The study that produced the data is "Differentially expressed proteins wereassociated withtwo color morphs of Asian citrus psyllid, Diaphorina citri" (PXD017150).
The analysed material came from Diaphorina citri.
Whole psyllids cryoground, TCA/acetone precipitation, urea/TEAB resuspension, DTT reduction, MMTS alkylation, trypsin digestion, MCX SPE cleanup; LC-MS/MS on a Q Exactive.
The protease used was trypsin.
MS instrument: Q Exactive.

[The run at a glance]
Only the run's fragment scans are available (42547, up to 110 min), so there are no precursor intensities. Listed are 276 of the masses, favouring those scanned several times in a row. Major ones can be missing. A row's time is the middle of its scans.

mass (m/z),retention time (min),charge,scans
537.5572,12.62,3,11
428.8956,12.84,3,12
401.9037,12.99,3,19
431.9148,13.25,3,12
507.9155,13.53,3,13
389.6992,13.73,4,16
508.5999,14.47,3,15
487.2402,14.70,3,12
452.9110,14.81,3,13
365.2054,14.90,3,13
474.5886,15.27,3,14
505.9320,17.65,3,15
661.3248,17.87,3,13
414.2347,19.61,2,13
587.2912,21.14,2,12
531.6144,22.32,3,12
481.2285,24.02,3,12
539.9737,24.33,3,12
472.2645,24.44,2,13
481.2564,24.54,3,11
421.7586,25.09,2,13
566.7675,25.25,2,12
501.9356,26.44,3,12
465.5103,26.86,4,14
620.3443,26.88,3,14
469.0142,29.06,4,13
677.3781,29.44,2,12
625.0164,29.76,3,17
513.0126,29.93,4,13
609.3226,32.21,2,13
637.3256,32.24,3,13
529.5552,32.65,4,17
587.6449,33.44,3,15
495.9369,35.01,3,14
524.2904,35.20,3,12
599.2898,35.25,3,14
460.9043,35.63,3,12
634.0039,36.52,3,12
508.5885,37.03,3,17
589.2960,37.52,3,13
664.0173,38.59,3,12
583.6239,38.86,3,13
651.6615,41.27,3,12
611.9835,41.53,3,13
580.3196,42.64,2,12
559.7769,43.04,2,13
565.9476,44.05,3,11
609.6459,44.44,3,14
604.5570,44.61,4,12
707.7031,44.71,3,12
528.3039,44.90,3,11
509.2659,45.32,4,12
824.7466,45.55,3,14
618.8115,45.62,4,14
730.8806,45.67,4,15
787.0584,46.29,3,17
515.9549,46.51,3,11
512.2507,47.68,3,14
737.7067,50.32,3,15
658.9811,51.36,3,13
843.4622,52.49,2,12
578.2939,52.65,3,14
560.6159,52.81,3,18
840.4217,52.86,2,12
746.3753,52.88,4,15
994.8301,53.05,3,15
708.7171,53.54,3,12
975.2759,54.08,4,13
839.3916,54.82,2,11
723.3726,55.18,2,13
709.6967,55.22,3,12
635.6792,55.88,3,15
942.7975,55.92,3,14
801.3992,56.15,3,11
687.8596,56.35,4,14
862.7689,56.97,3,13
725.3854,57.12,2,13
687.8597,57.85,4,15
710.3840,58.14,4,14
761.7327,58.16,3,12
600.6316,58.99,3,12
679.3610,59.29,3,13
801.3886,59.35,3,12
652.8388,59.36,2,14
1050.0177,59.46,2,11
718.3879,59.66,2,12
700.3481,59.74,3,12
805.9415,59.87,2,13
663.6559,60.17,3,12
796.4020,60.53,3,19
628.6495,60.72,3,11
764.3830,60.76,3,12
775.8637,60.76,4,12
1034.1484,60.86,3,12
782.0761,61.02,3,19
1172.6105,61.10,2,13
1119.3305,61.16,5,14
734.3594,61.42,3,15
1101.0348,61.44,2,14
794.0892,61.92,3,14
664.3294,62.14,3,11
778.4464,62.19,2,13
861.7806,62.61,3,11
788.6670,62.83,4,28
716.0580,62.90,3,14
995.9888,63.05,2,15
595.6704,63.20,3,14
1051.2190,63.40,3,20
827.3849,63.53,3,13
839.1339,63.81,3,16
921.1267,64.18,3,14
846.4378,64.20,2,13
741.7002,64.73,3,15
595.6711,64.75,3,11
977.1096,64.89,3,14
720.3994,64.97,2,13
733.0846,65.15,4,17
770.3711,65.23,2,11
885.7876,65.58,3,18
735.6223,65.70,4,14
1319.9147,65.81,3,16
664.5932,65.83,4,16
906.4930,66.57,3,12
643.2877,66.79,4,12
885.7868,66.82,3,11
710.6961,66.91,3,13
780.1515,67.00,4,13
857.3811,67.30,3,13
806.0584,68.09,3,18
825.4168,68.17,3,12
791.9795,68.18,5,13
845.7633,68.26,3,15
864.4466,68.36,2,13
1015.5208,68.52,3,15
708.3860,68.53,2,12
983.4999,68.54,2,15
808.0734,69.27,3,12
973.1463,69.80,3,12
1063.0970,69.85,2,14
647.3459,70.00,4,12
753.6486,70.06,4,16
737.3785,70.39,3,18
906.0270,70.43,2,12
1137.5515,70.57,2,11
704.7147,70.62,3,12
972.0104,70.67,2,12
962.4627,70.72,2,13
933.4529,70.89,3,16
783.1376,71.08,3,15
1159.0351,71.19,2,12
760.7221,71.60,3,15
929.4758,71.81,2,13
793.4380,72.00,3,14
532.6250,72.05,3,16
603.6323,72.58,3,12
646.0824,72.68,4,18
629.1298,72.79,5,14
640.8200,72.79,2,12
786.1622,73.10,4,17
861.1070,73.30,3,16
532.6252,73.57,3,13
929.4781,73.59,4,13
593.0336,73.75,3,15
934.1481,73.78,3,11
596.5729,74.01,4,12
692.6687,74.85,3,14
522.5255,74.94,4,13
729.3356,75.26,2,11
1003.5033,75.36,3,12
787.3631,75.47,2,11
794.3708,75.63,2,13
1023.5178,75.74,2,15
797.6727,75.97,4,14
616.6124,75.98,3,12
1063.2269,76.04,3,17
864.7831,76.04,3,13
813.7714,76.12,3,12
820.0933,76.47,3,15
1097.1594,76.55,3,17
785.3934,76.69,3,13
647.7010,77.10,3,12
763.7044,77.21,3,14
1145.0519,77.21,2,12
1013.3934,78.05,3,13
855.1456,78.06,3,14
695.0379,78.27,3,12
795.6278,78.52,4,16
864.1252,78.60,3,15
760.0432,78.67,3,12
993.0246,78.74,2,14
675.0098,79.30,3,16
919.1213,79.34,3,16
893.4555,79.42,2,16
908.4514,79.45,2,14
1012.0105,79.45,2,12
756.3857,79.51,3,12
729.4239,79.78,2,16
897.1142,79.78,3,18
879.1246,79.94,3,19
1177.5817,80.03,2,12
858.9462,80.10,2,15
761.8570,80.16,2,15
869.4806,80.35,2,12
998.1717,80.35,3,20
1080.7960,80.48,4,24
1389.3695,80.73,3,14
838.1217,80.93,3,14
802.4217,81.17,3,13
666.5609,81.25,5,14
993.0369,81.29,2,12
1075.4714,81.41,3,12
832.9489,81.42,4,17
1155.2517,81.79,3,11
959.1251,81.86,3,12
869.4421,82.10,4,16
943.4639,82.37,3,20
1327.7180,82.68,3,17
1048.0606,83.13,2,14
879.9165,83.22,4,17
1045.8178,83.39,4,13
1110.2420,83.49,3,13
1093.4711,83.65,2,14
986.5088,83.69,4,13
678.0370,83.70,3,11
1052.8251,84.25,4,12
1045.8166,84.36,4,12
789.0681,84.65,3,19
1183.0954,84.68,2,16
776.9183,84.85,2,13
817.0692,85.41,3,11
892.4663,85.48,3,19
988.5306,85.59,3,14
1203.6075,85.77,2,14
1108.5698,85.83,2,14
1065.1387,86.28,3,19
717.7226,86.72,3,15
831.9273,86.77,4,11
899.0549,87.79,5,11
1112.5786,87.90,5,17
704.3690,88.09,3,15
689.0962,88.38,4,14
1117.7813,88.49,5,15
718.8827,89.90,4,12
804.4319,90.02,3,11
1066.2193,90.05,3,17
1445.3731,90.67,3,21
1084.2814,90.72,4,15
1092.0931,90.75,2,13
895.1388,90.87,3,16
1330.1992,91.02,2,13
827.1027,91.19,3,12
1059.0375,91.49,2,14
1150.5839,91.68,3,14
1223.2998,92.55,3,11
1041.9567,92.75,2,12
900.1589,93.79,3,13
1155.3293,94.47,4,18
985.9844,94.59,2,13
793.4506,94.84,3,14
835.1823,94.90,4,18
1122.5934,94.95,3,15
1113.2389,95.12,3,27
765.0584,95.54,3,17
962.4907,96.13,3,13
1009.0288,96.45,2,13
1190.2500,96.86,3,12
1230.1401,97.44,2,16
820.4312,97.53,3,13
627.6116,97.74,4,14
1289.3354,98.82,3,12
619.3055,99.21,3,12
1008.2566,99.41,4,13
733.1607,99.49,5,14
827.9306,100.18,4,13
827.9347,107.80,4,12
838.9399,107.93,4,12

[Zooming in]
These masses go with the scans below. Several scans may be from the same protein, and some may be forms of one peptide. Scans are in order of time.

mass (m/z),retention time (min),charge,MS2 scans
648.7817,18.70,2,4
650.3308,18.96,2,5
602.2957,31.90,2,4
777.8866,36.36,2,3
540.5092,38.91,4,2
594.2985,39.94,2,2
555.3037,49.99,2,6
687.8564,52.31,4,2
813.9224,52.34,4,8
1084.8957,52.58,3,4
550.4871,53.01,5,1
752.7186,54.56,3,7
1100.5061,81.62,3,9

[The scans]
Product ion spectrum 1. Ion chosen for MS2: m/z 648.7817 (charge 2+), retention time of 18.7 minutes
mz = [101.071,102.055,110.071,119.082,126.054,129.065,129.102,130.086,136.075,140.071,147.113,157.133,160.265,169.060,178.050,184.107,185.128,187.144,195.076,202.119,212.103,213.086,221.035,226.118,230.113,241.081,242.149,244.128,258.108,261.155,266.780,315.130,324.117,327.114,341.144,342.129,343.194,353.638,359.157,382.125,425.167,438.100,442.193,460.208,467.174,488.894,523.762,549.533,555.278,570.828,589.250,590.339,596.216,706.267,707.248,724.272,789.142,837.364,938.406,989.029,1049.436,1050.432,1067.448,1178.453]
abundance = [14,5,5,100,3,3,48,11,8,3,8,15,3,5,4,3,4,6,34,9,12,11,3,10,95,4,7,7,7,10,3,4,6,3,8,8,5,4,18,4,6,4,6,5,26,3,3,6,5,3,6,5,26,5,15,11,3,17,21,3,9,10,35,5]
Leading candidate: TQETLQEGC(mmts)NK, 99%
Fragment assignments:
| m/z | ion |
|---|---|
| 101.071 | imm. Q |
| 102.055 | imm. E |
| 129.102 | y1-H2O |
| 130.086 | y1-NH3 |
| 147.113 | y1 |
| 202.119 | a2 |
| 212.103 | b2-H2O |
| 213.086 | b2-NH3 |
| 230.113 | b2 |
| 242.149 | LQ internal |
| 244.128 | y2-NH3 |
| 258.108 | QE internal |
| 261.155 | y2 |
| 315.130 | QEG internal |
| 341.144 | b3-H2O |
| 342.129 | b3-NH3 |
| 343.194 | TLQ internal |
| 353.638 | y6-H2O^2+ |
| 359.157 | b3 |
| 442.193 | b4-H2O |
| 460.208 | b4 |
| 467.174 | y4 |
| 555.278 | b5-H2O |
| 589.250 | y10-H2O^2+ |
| 596.216 | y5 |
| 706.267 | y6-H2O |
| 707.248 | y6-NH3 |
| 724.272 | y6 |
| 837.364 | y7 |
| 938.406 | y8 |
| 1049.436 | y9-H2O |
| 1050.432 | y9-H2O iso1 |
| 1067.448 | y9 |

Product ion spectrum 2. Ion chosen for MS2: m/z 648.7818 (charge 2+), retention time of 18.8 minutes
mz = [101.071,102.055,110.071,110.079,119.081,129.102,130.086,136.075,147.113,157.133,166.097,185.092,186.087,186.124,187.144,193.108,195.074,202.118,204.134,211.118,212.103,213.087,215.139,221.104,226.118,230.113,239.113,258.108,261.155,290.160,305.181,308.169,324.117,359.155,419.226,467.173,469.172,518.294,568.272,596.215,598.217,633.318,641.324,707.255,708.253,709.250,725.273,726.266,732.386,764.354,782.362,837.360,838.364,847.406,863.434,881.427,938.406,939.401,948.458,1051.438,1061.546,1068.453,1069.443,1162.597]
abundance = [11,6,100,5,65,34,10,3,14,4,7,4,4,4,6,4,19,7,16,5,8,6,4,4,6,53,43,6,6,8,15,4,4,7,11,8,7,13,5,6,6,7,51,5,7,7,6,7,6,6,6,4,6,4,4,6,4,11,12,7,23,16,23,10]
Same precursor as scan 1 and at about the same time. Recurring here: scan 1's b2, b3, y1, y2, y4, y5, y7 and y8.
Leading candidate: TQETLQEGC(mmts)NK, 99%
Fragment assignments:
| m/z | ion |
|---|---|
| 101.071 | imm. Q |
| 102.055 | imm. E |
| 129.102 | y1-H2O |
| 130.086 | y1-NH3 |
| 147.113 | y1 |
| 202.118 | a2 |
| 212.103 | b2-H2O |
| 213.087 | b2-NH3 |
| 230.113 | b2 |
| 261.155 | y2 |
| 359.155 | b3 |
| 467.173 | y4 |
| 596.215 | y5 |
| 837.360 | y7 |
| 938.406 | y8 |

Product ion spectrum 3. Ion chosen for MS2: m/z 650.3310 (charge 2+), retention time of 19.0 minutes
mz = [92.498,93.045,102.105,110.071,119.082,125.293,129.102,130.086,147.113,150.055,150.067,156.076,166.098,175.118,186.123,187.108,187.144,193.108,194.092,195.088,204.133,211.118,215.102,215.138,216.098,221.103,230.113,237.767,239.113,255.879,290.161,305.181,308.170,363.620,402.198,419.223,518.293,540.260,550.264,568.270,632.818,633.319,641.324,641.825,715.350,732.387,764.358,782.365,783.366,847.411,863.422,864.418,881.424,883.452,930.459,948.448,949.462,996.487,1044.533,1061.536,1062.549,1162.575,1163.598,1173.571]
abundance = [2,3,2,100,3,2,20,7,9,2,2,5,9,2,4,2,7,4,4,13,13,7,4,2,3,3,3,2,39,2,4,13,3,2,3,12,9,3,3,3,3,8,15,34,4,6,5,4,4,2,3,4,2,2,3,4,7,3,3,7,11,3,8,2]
Leading candidate: HTLTDVDVNTGK, 99%
Fragment assignments:
| m/z | ion |
|---|---|
| 110.071 | imm. H |
| 129.102 | y1-H2O |
| 130.086 | y1-NH3 |
| 147.113 | y1 |
| 186.123 | y2-H2O |
| 187.108 | y2-NH3 |
| 187.144 | TL-CO internal |
| 204.133 | y2 |
| 211.118 | a2 |
| 215.102 | DV internal |
| 215.138 | TL internal |
| 216.098 | NT internal |
| 221.103 | b2-H2O |
| 239.113 | b2 |
| 305.181 | y3 |
| 402.198 | y4-NH3 |
| 419.223 | y4 |
| 518.293 | y5 |
| 540.260 | b10-NH3^2+ |
| 550.264 | b5-H2O |
| 568.270 | b5 |
| 633.319 | y6 |
| 641.324 | precursor-H2O^2+ |
| 715.350 | y7-NH3 |
| 732.387 | y7 |
| 764.358 | b7-H2O |
| 782.365 | b7 |
| 847.411 | y8 |
| 863.422 | b8-H2O |
| 881.424 | b8 |
| 930.459 | y9-H2O |
| 948.448 | y9 |
| 1061.536 | y10 |
| 1162.575 | y11 |

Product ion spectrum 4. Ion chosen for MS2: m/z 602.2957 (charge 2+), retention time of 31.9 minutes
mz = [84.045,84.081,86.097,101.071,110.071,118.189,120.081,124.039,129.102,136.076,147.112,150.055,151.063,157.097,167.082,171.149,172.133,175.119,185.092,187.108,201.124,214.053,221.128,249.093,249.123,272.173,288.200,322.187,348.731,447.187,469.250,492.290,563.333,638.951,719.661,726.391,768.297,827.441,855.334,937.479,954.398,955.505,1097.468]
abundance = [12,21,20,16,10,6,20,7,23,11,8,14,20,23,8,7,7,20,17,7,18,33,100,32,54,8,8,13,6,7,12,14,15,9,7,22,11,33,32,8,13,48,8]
Leading candidate: TM(ox)QTYAAVFR, 99%
Fragment assignments:
| m/z | ion |
|---|---|
| 84.045 | imm. Q-NH3 |
| 101.071 | imm. Q |
| 120.081 | imm. F |
| 136.076 | imm. Y |
| 175.119 | y1 |
| 185.092 | b2-CH4SO |
| 249.093 | b2 |
| 322.187 | y2 |
| 469.250 | y8-H2O^2+ |
| 492.290 | y4 |
| 563.333 | y5 |
| 726.391 | y6 |
| 827.441 | y7 |
| 937.479 | y8-H2O |
| 955.505 | y8 |

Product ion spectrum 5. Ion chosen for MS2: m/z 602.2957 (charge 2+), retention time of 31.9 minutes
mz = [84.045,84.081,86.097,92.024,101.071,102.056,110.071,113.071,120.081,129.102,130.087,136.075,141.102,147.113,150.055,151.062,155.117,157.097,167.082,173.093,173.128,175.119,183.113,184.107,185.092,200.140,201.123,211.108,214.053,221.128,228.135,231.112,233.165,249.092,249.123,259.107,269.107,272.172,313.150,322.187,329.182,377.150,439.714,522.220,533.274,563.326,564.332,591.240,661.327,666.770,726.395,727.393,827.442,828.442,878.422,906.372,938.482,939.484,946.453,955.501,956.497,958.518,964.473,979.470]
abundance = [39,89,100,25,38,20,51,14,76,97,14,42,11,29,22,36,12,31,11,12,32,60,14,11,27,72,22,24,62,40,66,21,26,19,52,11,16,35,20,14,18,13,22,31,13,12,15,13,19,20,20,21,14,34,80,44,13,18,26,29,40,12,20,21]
Same precursor as scan 4 and at about the same time. Shared peaks include scan 4's b2, y1, y2, y5, y6, y7 and y8.
Leading candidate: TM(ox)QTYAAVFR, 99%
Fragment assignments:
| m/z | ion |
|---|---|
| 84.045 | imm. Q-NH3 |
| 101.071 | imm. Q |
| 120.081 | imm. F |
| 136.075 | imm. Y |
| 175.119 | y1 |
| 185.092 | b2-CH4SO |
| 249.092 | b2 |
| 313.150 | b3-CH4SO |
| 322.187 | y2 |
| 377.150 | b3 |
| 563.326 | y5 |
| 726.395 | y6 |
| 827.442 | y7 |
| 938.482 | y8-NH3 |
| 955.501 | y8 |

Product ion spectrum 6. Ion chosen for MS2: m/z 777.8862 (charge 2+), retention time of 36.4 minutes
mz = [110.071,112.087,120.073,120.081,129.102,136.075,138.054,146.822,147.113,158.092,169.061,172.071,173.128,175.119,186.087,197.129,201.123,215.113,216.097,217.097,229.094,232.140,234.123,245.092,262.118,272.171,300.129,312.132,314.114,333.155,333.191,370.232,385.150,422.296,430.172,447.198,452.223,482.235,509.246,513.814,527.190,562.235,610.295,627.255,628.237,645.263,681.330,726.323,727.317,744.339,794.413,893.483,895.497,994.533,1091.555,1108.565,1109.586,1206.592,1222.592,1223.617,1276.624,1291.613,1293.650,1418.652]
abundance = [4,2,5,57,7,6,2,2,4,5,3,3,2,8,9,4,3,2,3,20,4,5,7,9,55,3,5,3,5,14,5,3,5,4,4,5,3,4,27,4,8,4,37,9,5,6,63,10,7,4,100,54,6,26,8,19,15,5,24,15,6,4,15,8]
Leading candidate: FNANNTVLATGGYGR, 99%
Fragment assignments:
| m/z | ion |
|---|---|
| 112.087 | imm. R-NH3 |
| 120.081 | imm. F |
| 136.075 | imm. Y |
| 158.092 | y1-NH3 |
| 173.128 | TV-CO internal |
| 175.119 | y1 |
| 186.087 | NA internal |
| 201.123 | TV internal |
| 215.113 | y2-NH3 |
| 216.097 | NT internal |
| 229.094 | NN internal |
| 232.140 | y2 |
| 234.123 | a2 |
| 245.092 | b2-NH3 |
| 262.118 | b2 |
| 300.129 | NAN internal |
| 333.155 | b3 |
| 430.172 | b4-NH3 |
| 447.198 | b4 |
| 452.223 | y4 |
| 509.246 | y5 |
| 610.295 | y6 |
| 645.263 | b6-NH3 |
| 681.330 | y7 |
| 794.413 | y8 |
| 893.483 | y9 |
| 994.533 | y10 |
| 1091.555 | y11-NH3 |
| 1108.565 | y11 |
| 1276.624 | y13-NH3 |
| 1293.650 | y13 |

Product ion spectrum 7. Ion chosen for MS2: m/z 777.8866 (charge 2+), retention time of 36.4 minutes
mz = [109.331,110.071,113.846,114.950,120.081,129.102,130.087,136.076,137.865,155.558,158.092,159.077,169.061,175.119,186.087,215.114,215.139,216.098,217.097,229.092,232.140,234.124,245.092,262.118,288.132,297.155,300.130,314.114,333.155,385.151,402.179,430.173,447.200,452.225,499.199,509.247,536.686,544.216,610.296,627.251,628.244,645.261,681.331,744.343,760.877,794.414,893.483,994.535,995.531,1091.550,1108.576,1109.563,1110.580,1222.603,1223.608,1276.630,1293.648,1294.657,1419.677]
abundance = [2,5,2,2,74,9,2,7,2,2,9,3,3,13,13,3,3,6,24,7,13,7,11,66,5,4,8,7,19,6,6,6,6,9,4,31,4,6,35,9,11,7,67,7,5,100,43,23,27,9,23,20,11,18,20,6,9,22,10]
The same precursor as scan 6 and at about the same time. Shared peaks include scan 6's y5, y6, y7, y8, y9, y10, y11 and y13.
Leading candidate: FNANNTVLATGGYGR, 99%
Fragment assignments:
| m/z | ion |
|---|---|
| 120.081 | imm. F |
| 136.076 | imm. Y |
| 158.092 | y1-NH3 |
| 159.077 | TG internal |
| 175.119 | y1 |
| 186.087 | NA internal |
| 215.114 | y2-NH3 |
| 216.098 | NT internal |
| 229.092 | NN internal |
| 232.140 | y2 |
| 234.124 | a2 |
| 245.092 | b2-NH3 |
| 262.118 | b2 |
| 300.130 | NAN internal |
| 333.155 | b3 |
| 430.173 | b4-NH3 |
| 447.200 | b4 |
| 452.225 | y4 |
| 509.247 | y5 |
| 544.216 | b5-NH3 |
| 610.296 | y6 |
| 645.261 | b6-NH3 |
| 681.331 | y7 |
| 794.414 | y8 |
| 893.483 | y9 |
| 994.535 | y10 |
| 995.531 | y10 iso1 |
| 1091.550 | y11-NH3 |
| 1108.576 | y11 |
| 1276.630 | y13-NH3 |
| 1293.648 | y13 |

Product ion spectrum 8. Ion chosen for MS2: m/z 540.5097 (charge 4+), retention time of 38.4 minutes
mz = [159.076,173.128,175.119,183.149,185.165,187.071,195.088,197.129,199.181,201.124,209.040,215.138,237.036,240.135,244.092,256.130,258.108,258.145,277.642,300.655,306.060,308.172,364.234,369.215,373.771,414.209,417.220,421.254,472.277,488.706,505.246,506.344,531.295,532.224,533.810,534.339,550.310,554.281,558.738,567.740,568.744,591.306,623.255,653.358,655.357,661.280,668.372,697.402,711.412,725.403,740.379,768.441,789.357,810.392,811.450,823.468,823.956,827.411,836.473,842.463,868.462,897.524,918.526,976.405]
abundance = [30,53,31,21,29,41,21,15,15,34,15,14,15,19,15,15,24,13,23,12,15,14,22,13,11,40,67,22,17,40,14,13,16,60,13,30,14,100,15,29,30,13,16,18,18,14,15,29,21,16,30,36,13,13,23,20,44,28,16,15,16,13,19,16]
Leading candidate: IIHGLYAAGEASC(mmts)SSVHGANR, 99%
Fragment assignments:
| m/z | ion |
|---|---|
| 159.076 | AS internal |
| 175.119 | y1 |
| 187.071 | GE internal |
| 195.088 | HG internal |
| 199.181 | a2 |
| 209.040 | SC(mmts)-CO internal |
| 237.036 | SC(mmts) internal |
| 258.108 | AGE internal |
| 277.642 | y5^2+ |
| 308.172 | IHG internal |
| 364.234 | b3 |
| 414.209 | y8^2+ |
| 417.220 | y4 |
| 421.254 | b4 |
| 488.706 | y9^2+ |
| 506.344 | a5 |
| 532.224 | y10^2+ |
| 534.339 | b5 |
| 554.281 | y5 |
| 558.738 | y11-H2O^2+ |
| 567.740 | y11^2+ |
| 623.255 | y12-H2O^2+ |
| 697.402 | b6 |
| 740.379 | y7 |
| 768.441 | b7 |
| 810.392 | y8-NH3 |
| 827.411 | y8 |
| 976.405 | y9 |

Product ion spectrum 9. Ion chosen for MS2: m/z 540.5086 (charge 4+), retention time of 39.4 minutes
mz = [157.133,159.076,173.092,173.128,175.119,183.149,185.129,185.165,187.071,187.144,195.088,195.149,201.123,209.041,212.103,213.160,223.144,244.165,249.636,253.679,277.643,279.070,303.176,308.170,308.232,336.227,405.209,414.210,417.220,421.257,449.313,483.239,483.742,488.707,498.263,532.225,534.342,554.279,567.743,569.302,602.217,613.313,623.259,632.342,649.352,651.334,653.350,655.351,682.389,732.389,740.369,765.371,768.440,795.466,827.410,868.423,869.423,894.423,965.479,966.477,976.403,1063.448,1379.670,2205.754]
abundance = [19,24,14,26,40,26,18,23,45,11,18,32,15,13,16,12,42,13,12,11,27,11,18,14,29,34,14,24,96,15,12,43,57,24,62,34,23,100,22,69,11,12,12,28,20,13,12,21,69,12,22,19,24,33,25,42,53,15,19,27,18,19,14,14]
Same precursor as scan 8. Recurring here: that scan's y5, y5^2+, y8, y8^2+, y9, y9^2+, y10^2+ and y11^2+.
Leading candidate: IIHGLYAAGEASC(mmts)SSVHGANR, 99%
Fragment assignments:
| m/z | ion |
|---|---|
| 175.119 | y1 |
| 277.643 | y5^2+ |
| 308.170 | IHG internal |
| 405.209 | y8-H2O^2+ |
| 414.210 | y8^2+ |
| 417.220 | y4 |
| 421.257 | b4 |
| 488.707 | y9^2+ |
| 532.225 | y10^2+ |
| 534.342 | b5 |
| 554.279 | y5 |
| 567.743 | y11^2+ |
| 623.259 | y12-H2O^2+ |
| 653.350 | y6 |
| 768.440 | b7 |
| 827.410 | y8 |
| 976.403 | y9 |
| 1063.448 | y10 |

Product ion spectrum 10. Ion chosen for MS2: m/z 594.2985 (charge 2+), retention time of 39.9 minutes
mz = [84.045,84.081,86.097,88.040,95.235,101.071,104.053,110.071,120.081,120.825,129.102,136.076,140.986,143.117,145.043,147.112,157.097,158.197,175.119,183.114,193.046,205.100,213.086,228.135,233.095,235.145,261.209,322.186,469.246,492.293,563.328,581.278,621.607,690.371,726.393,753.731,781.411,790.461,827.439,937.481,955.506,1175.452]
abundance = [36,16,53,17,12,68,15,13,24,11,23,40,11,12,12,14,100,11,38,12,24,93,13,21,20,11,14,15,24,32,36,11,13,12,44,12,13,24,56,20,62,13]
Compared with scan 4, this peptide measures about 15.99 Da lighter. Recurring here: that scan's y1, y2, y4, y5, y6, y7 and y8. Moved by the same mass: that scan's b2 to 233.095.
Leading candidate: TMQTYAAVFR, 99%
Fragment assignments:
| m/z | ion |
|---|---|
| 84.045 | imm. Q-NH3 |
| 101.071 | imm. Q |
| 104.053 | imm. M |
| 120.081 | imm. F |
| 136.076 | imm. Y |
| 175.119 | y1 |
| 205.100 | a2 |
| 233.095 | b2 |
| 322.186 | y2 |
| 469.246 | y8-H2O^2+ |
| 492.293 | y4 |
| 563.328 | y5 |
| 726.393 | y6 |
| 827.439 | y7 |
| 937.481 | y8-H2O |
| 955.506 | y8 |

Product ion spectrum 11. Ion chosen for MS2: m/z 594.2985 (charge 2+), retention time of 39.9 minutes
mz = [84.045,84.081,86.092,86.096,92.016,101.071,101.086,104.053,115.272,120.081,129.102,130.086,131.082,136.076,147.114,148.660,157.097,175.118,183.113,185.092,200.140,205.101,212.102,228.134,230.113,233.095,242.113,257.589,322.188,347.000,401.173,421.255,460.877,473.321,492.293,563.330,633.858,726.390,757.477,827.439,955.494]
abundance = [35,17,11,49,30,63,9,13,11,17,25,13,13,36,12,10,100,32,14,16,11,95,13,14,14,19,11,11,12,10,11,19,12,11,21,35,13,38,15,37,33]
Same precursor as scan 10 and at about the same time. Shared peaks include that scan's b2, y1, y2, y4, y5, y6, y7 and y8.
Leading candidate: TMQTYAAVFR, 99%
Fragment assignments:
| m/z | ion |
|---|---|
| 84.045 | imm. Q-NH3 |
| 101.071 | imm. Q |
| 104.053 | imm. M |
| 120.081 | imm. F |
| 136.076 | imm. Y |
| 175.118 | y1 |
| 205.101 | a2 |
| 212.102 | QT-H2O internal |
| 230.113 | QT internal |
| 233.095 | b2 |
| 322.188 | y2 |
| 421.255 | y3 |
| 492.293 | y4 |
| 563.330 | y5 |
| 726.390 | y6 |
| 827.439 | y7 |
| 955.494 | y8 |

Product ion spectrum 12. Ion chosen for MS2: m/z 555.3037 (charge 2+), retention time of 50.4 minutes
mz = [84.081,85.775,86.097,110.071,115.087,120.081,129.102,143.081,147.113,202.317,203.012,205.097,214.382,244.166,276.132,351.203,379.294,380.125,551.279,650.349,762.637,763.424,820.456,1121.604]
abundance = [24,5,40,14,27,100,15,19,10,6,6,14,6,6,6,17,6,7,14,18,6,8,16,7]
Leading candidate: AAFGLVAEGFK, 99%
Fragment assignments:
| m/z | ion |
|---|---|
| 84.081 | imm. K-NH3 |
| 86.097 | imm. L/I |
| 115.087 | a2 |
| 120.081 | imm. F |
| 129.102 | y1-H2O |
| 143.081 | b2 |
| 147.113 | y1 |
| 205.097 | FG internal |
| 276.132 | AFG internal |
| 351.203 | y3 |
| 551.279 | y5 |
| 650.349 | y6 |
| 820.456 | y8 |

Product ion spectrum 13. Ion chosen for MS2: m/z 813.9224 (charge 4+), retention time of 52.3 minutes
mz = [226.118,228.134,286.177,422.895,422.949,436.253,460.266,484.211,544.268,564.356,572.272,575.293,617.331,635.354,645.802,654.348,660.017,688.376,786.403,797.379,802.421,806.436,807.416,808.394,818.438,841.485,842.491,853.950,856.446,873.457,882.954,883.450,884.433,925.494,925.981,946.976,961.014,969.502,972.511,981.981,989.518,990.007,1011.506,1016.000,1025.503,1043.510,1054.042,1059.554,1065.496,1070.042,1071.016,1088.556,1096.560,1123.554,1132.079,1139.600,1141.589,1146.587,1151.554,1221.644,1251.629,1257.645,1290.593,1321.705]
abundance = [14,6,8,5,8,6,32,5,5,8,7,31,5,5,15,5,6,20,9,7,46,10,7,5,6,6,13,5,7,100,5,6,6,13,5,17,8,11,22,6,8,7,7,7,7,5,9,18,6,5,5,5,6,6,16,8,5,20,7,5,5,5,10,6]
Leading candidate: TIAEENKPGAPIKPFAANAGESSVANLDWVR, 99%
Fragment assignments:
| m/z | ion |
|---|---|
| 226.118 | PGA internal |
| 228.134 | NL internal |
| 286.177 | b3 |
| 436.253 | PGAPI internal |
| 460.266 | y3 |
| 575.293 | y4 |
| 617.331 | b18^3+ |
| 660.017 | b20^3+ |
| 688.376 | y5 |
| 786.403 | b7 |
| 802.421 | y6 |
| 873.457 | y7 |
| 883.450 | b8 |
| 925.494 | b18^2+ |
| 961.014 | b19^2+ |
| 989.518 | b20^2+ |
| 1011.506 | b10 |
| 1054.042 | b21^2+ |
| 1059.554 | y9 |
| 1088.556 | b22-H2O^2+ |
| 1132.079 | b23-H2O^2+ |
| 1146.587 | y10 |
| 1221.644 | b12 |

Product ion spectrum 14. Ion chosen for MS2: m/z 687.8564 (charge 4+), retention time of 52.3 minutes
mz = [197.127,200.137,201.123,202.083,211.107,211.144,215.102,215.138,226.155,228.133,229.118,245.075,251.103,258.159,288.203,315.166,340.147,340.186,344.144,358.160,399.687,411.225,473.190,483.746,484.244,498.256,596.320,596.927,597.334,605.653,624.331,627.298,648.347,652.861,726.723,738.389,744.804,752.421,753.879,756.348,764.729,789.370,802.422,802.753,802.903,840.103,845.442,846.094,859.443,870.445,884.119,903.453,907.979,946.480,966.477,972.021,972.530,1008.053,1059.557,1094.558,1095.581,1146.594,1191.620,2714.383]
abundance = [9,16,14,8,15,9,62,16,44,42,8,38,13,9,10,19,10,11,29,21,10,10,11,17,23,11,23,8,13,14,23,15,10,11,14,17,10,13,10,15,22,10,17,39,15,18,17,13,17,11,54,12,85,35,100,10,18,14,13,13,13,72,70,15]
Leading candidate: VDELDYAKPLEGQVPKPIEEHWR, 99%
Fragment assignments:
| m/z | ion |
|---|---|
| 197.127 | VP internal |
| 200.137 | AK internal |
| 201.123 | LD-CO internal |
| 211.144 | PL internal |
| 215.102 | b2 |
| 226.155 | KP internal |
| 228.133 | QV internal |
| 229.118 | LD internal |
| 245.075 | DE internal |
| 340.147 | DEL-H2O internal |
| 340.186 | PLE internal |
| 344.144 | b3 |
| 358.160 | DEL internal |
| 473.190 | DELD internal |
| 483.746 | y7^2+ |
| 498.256 | y3 |
| 596.320 | y9^2+ |
| 605.653 | y15^3+ |
| 624.331 | PLEGQV internal |
| 627.298 | y4 |
| 648.347 | y16^3+ |
| 738.389 | y12^2+ |
| 756.348 | y5 |
| 764.729 | y19^3+ |
| 802.422 | y20^3+ |
| 802.753 | y20^3+ iso1 |
| 802.903 | y13^2+ |
| 845.442 | y21^3+ |
| 859.443 | y14^2+ |
| 907.979 | y15^2+ |
| 966.477 | y7 |
| 972.021 | y16^2+ |
| 972.530 | y16^2+ iso1 |
| 1094.558 | y8 |
| 1146.594 | y19^2+ |
| 1191.620 | y9 |

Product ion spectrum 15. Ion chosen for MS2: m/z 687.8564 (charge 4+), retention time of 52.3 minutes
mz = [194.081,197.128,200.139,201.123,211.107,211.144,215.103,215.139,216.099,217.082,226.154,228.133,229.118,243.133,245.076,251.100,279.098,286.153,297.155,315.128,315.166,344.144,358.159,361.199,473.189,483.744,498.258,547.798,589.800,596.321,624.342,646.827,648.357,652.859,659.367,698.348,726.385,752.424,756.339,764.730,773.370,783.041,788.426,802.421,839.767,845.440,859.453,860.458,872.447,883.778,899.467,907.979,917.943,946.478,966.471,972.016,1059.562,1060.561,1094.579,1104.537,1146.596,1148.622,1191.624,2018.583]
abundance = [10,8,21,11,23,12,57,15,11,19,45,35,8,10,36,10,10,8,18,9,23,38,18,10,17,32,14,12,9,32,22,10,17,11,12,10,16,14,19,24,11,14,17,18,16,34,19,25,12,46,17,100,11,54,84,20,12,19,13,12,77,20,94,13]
Same precursor as scan 14 and at about the same time. Recurring here: scan 14's y14^2+, y15^2+, y16^2+, y16^3+, y19^2+, y19^3+, y20^3+ and y21^3+.
Leading candidate: VDELDYAKPLEGQVPKPIEEHWR, 99%
Fragment assignments:
| m/z | ion |
|---|---|
| 197.128 | VP internal |
| 200.139 | AK internal |
| 201.123 | LD-CO internal |
| 211.144 | PL internal |
| 215.103 | b2 |
| 215.139 | EL-CO internal |
| 217.082 | DE-CO internal |
| 226.154 | KP internal |
| 229.118 | LD internal |
| 243.133 | EL internal |
| 245.076 | DE internal |
| 251.100 | DY-CO internal |
| 279.098 | DY internal |
| 315.128 | EGQ internal |
| 344.144 | b3 |
| 358.159 | DEL internal |
| 361.199 | y2 |
| 473.189 | DELD internal |
| 483.744 | y7^2+ |
| 498.258 | y3 |
| 547.798 | y8^2+ |
| 596.321 | y9^2+ |
| 648.357 | y16^3+ |
| 726.385 | y18^3+ |
| 756.339 | y5 |
| 764.730 | y19^3+ |
| 802.421 | y20^3+ |
| 845.440 | y21^3+ |
| 859.453 | y14^2+ |
| 883.778 | y22^3+ |
| 899.467 | y15-NH3^2+ |
| 907.979 | y15^2+ |
| 966.471 | y7 |
| 972.016 | y16^2+ |
| 1094.579 | y8 |
| 1146.596 | y19^2+ |
| 1191.624 | y9 |
Looks chimeric with: VQSLSAELEELR/2 at m/z 687.37, with b2 228.133, b3 315.166, y5 659.367, y8 946.478, y9 1059.562

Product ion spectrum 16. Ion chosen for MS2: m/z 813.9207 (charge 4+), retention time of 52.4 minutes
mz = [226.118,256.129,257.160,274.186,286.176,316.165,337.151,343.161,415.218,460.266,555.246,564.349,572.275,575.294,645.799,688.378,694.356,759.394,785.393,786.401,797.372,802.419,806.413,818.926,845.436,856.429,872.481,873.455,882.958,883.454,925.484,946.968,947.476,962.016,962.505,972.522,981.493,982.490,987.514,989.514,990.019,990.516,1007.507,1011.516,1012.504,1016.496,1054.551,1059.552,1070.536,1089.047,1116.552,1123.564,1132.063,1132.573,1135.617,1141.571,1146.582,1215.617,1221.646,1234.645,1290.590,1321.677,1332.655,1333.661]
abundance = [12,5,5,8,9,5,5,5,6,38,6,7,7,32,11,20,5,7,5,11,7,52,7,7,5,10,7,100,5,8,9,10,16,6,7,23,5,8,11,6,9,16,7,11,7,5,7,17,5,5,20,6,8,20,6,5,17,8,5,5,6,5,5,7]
Same precursor as scan 13 and at about the same time. The peaks in common include scan 13's b20^2+, y3, y4, y5, y6, y7, y9 and y10.
Leading candidate: TIAEENKPGAPIKPFAANAGESSVANLDWVR, 99%
Fragment assignments:
| m/z | ion |
|---|---|
| 226.118 | PGA internal |
| 257.160 | y2-NH3 |
| 274.186 | y2 |
| 286.176 | b3 |
| 316.165 | PFA internal |
| 343.161 | NLD internal |
| 415.218 | b4 |
| 460.266 | y3 |
| 564.349 | PGAPIK internal |
| 575.294 | y4 |
| 688.378 | y5 |
| 785.393 | y6-NH3 |
| 786.401 | b7 |
| 802.419 | y6 |
| 856.429 | y7-NH3 |
| 873.455 | y7 |
| 883.454 | b8 |
| 925.484 | b18^2+ |
| 972.522 | y8 |
| 989.514 | b20^2+ |
| 990.019 | b20^2+ iso1 |
| 990.516 | b20^2+ iso2 |
| 1007.507 | y19-H2O^2+ |
| 1011.516 | b10 |
| 1059.552 | y9 |
| 1089.047 | b22-NH3^2+ |
| 1132.063 | b23-H2O^2+ |
| 1132.573 | b23-NH3^2+ |
| 1146.582 | y10 |
| 1221.646 | b12 |
| 1332.655 | y12 |
| 1333.661 | y12 iso1 |

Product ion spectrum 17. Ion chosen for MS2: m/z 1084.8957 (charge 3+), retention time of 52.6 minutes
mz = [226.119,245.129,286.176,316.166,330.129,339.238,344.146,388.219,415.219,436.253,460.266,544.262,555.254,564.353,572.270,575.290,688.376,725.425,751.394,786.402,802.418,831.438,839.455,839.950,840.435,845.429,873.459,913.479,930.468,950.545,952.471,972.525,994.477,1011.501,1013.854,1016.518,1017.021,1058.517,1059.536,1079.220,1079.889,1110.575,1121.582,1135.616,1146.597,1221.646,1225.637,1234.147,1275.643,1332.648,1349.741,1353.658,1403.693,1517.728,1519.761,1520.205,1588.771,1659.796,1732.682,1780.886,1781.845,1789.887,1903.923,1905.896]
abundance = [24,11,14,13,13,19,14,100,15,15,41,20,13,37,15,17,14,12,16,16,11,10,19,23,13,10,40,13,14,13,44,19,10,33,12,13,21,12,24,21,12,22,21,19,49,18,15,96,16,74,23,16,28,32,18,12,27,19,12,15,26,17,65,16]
The same neutral mass as scan 13, at another charge and at about the same time. The peaks in common include scan 13's b10, b12, y3, y4, y5, y6, y7 and y10.
Leading candidate: TIAEENKPGAPIKPFAANAGESSVANLDWVR, 99%
Fragment assignments:
| m/z | ion |
|---|---|
| 226.119 | PGA internal |
| 245.129 | PF internal |
| 286.176 | b3 |
| 316.166 | PFA internal |
| 330.129 | AEE internal |
| 339.238 | PIK internal |
| 415.219 | b4 |
| 436.253 | PGAPI internal |
| 460.266 | y3 |
| 544.262 | b5 |
| 564.353 | PGAPIK internal |
| 575.290 | y4 |
| 688.376 | y5 |
| 786.402 | b7 |
| 802.418 | y6 |
| 873.459 | y7 |
| 952.471 | y18^2+ |
| 972.525 | y8 |
| 994.477 | b10-NH3 |
| 1011.501 | b10 |
| 1016.518 | y19^2+ |
| 1017.021 | y19^2+ iso1 |
| 1079.220 | precursor-NH3^3+ |
| 1121.582 | y21^2+ |
| 1146.597 | y10 |
| 1221.646 | b12 |
| 1225.637 | y24-NH3^2+ |
| 1234.147 | y24^2+ |
| 1275.643 | y11 |
| 1332.648 | y12 |
| 1349.741 | b13 |
| 1403.693 | y13 |
| 1517.728 | y14 |
| 1519.761 | y29^2+ |
| 1588.771 | y15 |
| 1659.796 | y16 |
| 1903.923 | y18 |

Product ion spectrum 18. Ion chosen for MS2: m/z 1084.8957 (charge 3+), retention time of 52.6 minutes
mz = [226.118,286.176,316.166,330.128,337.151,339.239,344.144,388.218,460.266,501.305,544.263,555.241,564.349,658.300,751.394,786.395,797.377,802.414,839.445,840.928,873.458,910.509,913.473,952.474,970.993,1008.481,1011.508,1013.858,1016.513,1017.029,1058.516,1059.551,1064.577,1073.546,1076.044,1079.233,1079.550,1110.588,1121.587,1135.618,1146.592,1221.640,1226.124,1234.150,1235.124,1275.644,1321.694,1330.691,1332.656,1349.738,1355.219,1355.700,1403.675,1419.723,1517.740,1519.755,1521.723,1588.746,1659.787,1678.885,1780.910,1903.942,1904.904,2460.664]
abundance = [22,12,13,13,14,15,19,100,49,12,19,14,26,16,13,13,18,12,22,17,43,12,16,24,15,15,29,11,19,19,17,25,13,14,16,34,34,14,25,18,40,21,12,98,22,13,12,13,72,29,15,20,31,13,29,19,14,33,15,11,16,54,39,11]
The same precursor as scan 17 and at about the same time. Recurring here: that scan's y15, y16, y18, y18^2+, y19^2+, y21^2+, y24^2+ and y29^2+.
Leading candidate: TIAEENKPGAPIKPFAANAGESSVANLDWVR, 99%
Fragment assignments:
| m/z | ion |
|---|---|
| 226.118 | PGA internal |
| 286.176 | b3 |
| 316.166 | PFA internal |
| 330.128 | AEE internal |
| 339.239 | PIK internal |
| 460.266 | y3 |
| 544.263 | b5 |
| 564.349 | PGAPIK internal |
| 658.300 | b6 |
| 786.395 | b7 |
| 802.414 | y6 |
| 873.458 | y7 |
| 952.474 | y18^2+ |
| 1011.508 | b10 |
| 1016.513 | y19^2+ |
| 1059.551 | y9 |
| 1079.233 | precursor-NH3^3+ |
| 1121.587 | y21^2+ |
| 1146.592 | y10 |
| 1221.640 | b12 |
| 1226.124 | b25^2+ |
| 1234.150 | y24^2+ |
| 1275.644 | y11 |
| 1330.691 | b27-H2O^2+ |
| 1332.656 | y12 |
| 1349.738 | b13 |
| 1355.219 | y26^2+ |
| 1403.675 | y13 |
| 1419.723 | y27^2+ |
| 1517.740 | y14 |
| 1519.755 | y29^2+ |
| 1588.746 | y15 |
| 1659.787 | y16 |
| 1903.942 | y18 |

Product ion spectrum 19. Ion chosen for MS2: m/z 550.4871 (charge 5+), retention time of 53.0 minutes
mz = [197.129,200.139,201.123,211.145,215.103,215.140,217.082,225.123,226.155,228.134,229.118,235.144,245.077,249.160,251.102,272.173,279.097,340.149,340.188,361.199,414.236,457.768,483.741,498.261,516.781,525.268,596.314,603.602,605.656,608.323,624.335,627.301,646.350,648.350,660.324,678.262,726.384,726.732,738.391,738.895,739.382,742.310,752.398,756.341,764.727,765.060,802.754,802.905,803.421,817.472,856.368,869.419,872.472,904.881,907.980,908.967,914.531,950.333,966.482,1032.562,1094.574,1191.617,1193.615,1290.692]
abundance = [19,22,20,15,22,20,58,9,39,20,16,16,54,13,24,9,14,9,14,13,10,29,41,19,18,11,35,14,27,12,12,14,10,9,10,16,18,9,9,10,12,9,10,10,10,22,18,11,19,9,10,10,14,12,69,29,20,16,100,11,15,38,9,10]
The same neutral mass as scan 14, in a different charge state. Recurring here: scan 14's y9, y9^2+, y12^2+, y13^2+, y15^2+, y15^3+, y16^3+ and y19^3+.
Leading candidate: VDELDYAKPLEGQVPKPIEEHWR, 99%
Fragment assignments:
| m/z | ion |
|---|---|
| 215.103 | b2 |
| 340.188 | PLE internal |
| 361.199 | y2 |
| 483.741 | y7^2+ |
| 498.261 | y3 |
| 525.268 | PLEGQ internal |
| 596.314 | y9^2+ |
| 605.656 | y15^3+ |
| 624.335 | PLEGQV internal |
| 627.301 | y4 |
| 648.350 | y16^3+ |
| 726.384 | y18^3+ |
| 738.391 | y12^2+ |
| 738.895 | y12^2+ iso1 |
| 756.341 | y5 |
| 764.727 | y19^3+ |
| 765.060 | y19^3+ iso1 |
| 802.905 | y13^2+ |
| 869.419 | y6 |
| 907.980 | y15^2+ |
| 966.482 | y7 |
| 1094.574 | y8 |
| 1191.617 | y9 |
| 1290.692 | y10 |

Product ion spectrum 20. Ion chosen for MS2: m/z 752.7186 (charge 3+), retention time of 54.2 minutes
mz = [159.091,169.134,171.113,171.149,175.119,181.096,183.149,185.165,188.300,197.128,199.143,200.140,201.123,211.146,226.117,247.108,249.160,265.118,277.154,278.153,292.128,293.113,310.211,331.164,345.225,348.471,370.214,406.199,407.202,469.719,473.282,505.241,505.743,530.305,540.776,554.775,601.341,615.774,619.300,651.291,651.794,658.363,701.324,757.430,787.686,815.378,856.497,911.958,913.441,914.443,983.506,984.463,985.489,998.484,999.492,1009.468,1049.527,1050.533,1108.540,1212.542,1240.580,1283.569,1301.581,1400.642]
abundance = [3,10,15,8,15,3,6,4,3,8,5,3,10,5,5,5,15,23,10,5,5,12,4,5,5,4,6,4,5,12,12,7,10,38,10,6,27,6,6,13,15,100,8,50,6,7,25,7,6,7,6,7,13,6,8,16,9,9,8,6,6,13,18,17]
Leading candidate: EYPVVDHQFDAVVVGAGGAGLR, 99%
Fragment assignments:
| m/z | ion |
|---|---|
| 169.134 | PV-CO internal |
| 171.113 | AV internal |
| 171.149 | VV-CO internal |
| 175.119 | y1 |
| 197.128 | PV internal |
| 199.143 | VV internal |
| 265.118 | a2 |
| 293.113 | b2 |
| 345.225 | y3 |
| 473.282 | y5 |
| 530.305 | y6 |
| 601.341 | y7 |
| 615.774 | b10^2+ |
| 651.291 | b11^2+ |
| 651.794 | b11^2+ iso1 |
| 658.363 | y8 |
| 757.430 | y9 |
| 856.497 | y10 |
| 1212.542 | b10-H2O |
| 1283.569 | b11-H2O |
| 1301.581 | b11 |
| 1400.642 | b12 |

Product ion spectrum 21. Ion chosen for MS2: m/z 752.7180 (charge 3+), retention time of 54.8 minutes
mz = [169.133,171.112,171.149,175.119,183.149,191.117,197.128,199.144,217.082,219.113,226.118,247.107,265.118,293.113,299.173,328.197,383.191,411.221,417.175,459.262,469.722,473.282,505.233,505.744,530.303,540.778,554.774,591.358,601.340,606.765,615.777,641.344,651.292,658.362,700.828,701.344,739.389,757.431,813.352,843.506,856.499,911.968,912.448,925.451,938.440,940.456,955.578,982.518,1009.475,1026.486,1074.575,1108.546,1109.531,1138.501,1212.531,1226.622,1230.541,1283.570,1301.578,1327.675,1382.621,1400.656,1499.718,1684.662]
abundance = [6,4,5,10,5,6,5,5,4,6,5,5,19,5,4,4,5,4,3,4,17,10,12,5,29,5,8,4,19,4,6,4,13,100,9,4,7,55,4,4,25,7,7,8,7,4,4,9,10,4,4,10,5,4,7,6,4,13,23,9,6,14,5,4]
The same precursor as scan 20. The peaks in common include scan 20's b12, y1, y5, y6, y7, y8, y9 and y10.
Leading candidate: EYPVVDHQFDAVVVGAGGAGLR, 90%
Fragment assignments:
| m/z | ion |
|---|---|
| 169.133 | PV-CO internal |
| 171.112 | AV internal |
| 171.149 | VV-CO internal |
| 175.119 | y1 |
| 197.128 | PV internal |
| 199.144 | VV internal |
| 265.118 | a2 |
| 293.113 | b2 |
| 299.173 | GAGL internal |
| 328.197 | y3-NH3 |
| 411.221 | PVVD internal |
| 459.262 | YPVV internal |
| 473.282 | y5 |
| 530.303 | y6 |
| 601.340 | y7 |
| 606.765 | b10-H2O^2+ |
| 615.777 | b10^2+ |
| 651.292 | b11^2+ |
| 658.362 | y8 |
| 700.828 | b12^2+ |
| 757.431 | y9 |
| 856.499 | y10 |
| 982.518 | y20^2+ |
| 1212.531 | b10-H2O |
| 1230.541 | b10 |
| 1283.570 | b11-H2O |
| 1301.578 | b11 |
| 1400.656 | b12 |
| 1499.718 | b13 |

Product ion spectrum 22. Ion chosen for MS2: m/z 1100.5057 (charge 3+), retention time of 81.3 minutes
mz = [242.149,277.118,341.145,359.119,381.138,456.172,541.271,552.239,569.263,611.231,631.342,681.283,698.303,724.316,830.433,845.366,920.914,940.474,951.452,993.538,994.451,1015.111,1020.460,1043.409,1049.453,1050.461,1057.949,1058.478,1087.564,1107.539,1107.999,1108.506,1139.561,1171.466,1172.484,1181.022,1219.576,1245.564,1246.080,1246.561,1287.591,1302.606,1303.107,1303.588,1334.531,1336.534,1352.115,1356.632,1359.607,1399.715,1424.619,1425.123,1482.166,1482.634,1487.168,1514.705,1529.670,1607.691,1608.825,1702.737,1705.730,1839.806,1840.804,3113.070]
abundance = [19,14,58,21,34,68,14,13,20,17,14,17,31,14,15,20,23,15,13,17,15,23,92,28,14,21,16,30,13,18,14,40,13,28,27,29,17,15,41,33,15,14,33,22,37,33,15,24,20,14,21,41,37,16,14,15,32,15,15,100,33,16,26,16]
Leading candidate: AGLPNEDLEFVQFHPTGIYGAGC(mmts)LITEGC(mmts)R, 90%
Fragment assignments:
| m/z | ion |
|---|---|
| 242.149 | b3 |
| 341.145 | PNE internal |
| 359.119 | NED internal |
| 381.138 | y3 |
| 456.172 | PNED internal |
| 611.231 | y5 |
| 724.316 | y6 |
| 1043.409 | y9 |
| 1049.453 | y19-NH3^2+ |
| 1057.949 | y19^2+ |
| 1171.466 | y11 |
| 1181.022 | y21^2+ |
| 1245.564 | y22^2+ |
| 1334.531 | y12 |
| 1359.607 | y24^2+ |
| 1529.670 | y27^2+ |
| 1702.737 | y16 |
| 1839.806 | y17 |
| 1840.804 | y17 iso1 |

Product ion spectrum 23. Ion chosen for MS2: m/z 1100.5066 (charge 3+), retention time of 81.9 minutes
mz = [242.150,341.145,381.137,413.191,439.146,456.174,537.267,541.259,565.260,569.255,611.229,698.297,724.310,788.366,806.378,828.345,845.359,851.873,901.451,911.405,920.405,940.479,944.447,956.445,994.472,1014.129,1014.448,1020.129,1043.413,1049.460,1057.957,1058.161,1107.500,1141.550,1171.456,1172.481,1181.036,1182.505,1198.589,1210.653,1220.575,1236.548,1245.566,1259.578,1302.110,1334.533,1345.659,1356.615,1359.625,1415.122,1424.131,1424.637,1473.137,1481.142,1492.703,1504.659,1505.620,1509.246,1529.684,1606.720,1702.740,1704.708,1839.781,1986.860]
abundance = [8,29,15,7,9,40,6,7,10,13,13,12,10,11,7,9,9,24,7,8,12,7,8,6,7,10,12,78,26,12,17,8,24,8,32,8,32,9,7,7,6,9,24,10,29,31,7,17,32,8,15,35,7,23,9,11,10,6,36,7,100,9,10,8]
The same precursor as scan 22. The peaks in common include that scan's y12, y16, y17, y19^2+, y21^2+, y22^2+, y24^2+ and y27^2+.
Leading candidate: AGLPNEDLEFVQFHPTGIYGAGC(mmts)LITEGC(mmts)R, 99%
Fragment assignments:
| m/z | ion |
|---|---|
| 242.150 | b3 |
| 341.145 | PNE internal |
| 381.137 | y3 |
| 413.191 | QFH internal |
| 456.174 | PNED internal |
| 565.260 | b6-NH3 |
| 569.255 | PNEDL internal |
| 611.229 | y5 |
| 698.297 | PNEDLE internal |
| 724.310 | y6 |
| 851.873 | y16^2+ |
| 911.405 | y17-H2O^2+ |
| 920.405 | y17^2+ |
| 1020.129 | y27^3+ |
| 1043.413 | y9 |
| 1049.460 | y19-NH3^2+ |
| 1057.957 | y19^2+ |
| 1107.500 | y20^2+ |
| 1171.456 | y11 |
| 1181.036 | y21^2+ |
| 1236.548 | y22-H2O^2+ |
| 1245.566 | y22^2+ |
| 1302.110 | y23^2+ |
| 1334.533 | y12 |
| 1359.625 | y24^2+ |
| 1415.122 | y25-H2O^2+ |
| 1424.131 | y25^2+ |
| 1424.637 | y25^2+ iso1 |
| 1481.142 | y26^2+ |
| 1504.659 | y14 |
| 1529.684 | y27^2+ |
| 1702.740 | y16 |
| 1839.781 | y17 |
| 1986.860 | y18 |

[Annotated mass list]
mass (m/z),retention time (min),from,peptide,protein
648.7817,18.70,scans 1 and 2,TQETLQEGC(mmts)NK,"Succinate dehydrogenase [ubiquinone] flavoprotein subunit, mitochondrial (A0A3Q0IHL7)"
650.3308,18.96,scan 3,HTLTDVDVNTGK,"Succinate dehydrogenase [ubiquinone] flavoprotein subunit, mitochondrial (A0A3Q0IHL7)"
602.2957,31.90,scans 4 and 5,TM(ox)QTYAAVFR,"Succinate dehydrogenase [ubiquinone] flavoprotein subunit, mitochondrial (A0A3Q0IHL7)"
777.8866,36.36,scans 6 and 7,FNANNTVLATGGYGR,"Succinate dehydrogenase [ubiquinone] flavoprotein subunit, mitochondrial (A0A3Q0IHL7)"
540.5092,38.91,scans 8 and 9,IIHGLYAAGEASC(mmts)SSVHGANR,"Succinate dehydrogenase [ubiquinone] flavoprotein subunit, mitochondrial (A0A3Q0IHL7)"
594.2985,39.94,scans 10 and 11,TMQTYAAVFR,"Succinate dehydrogenase [ubiquinone] flavoprotein subunit, mitochondrial (A0A3Q0IHL7)"
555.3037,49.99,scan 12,AAFGLVAEGFK,"Succinate dehydrogenase [ubiquinone] flavoprotein subunit, mitochondrial (A0A3Q0IHL7)"
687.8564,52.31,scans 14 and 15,VDELDYAKPLEGQVPKPIEEHWR,"Succinate dehydrogenase [ubiquinone] flavoprotein subunit, mitochondrial (A0A3Q0IHL7)"
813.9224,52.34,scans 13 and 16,TIAEENKPGAPIKPFAANAGESSVANLDWVR,"Succinate dehydrogenase [ubiquinone] flavoprotein subunit, mitochondrial (A0A3Q0IHL7)"
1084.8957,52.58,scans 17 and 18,TIAEENKPGAPIKPFAANAGESSVANLDWVR,"Succinate dehydrogenase [ubiquinone] flavoprotein subunit, mitochondrial (A0A3Q0IHL7)"
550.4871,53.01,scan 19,VDELDYAKPLEGQVPKPIEEHWR,"Succinate dehydrogenase [ubiquinone] flavoprotein subunit, mitochondrial (A0A3Q0IHL7)"
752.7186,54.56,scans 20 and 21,EYPVVDHQFDAVVVGAGGAGLR,"Succinate dehydrogenase [ubiquinone] flavoprotein subunit, mitochondrial (A0A3Q0IHL7)"
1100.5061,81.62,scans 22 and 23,AGLPNEDLEFVQFHPTGIYGAGC(mmts)LITEGC(mmts)R,"Succinate dehydrogenase [ubiquinone] flavoprotein subunit, mitochondrial (A0A3Q0IHL7)"

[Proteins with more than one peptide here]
- Scans 1, 2, 3, 4, 5, 6, 7, 8, 9, 10, 11, 12, 13, 14, 15, 16, 17, 18, 19, 20, 21, 22 and 23: 10 peptides of Succinate dehydrogenase [ubiquinone] flavoprotein subunit, mitochondrial (LOC103524445, A0A3Q0IHL7). These scans cover residues 51-83, 244-258, 280-309, 428-448, 467-497, 515-535, 598-620 and 622-633 of its 661 residues.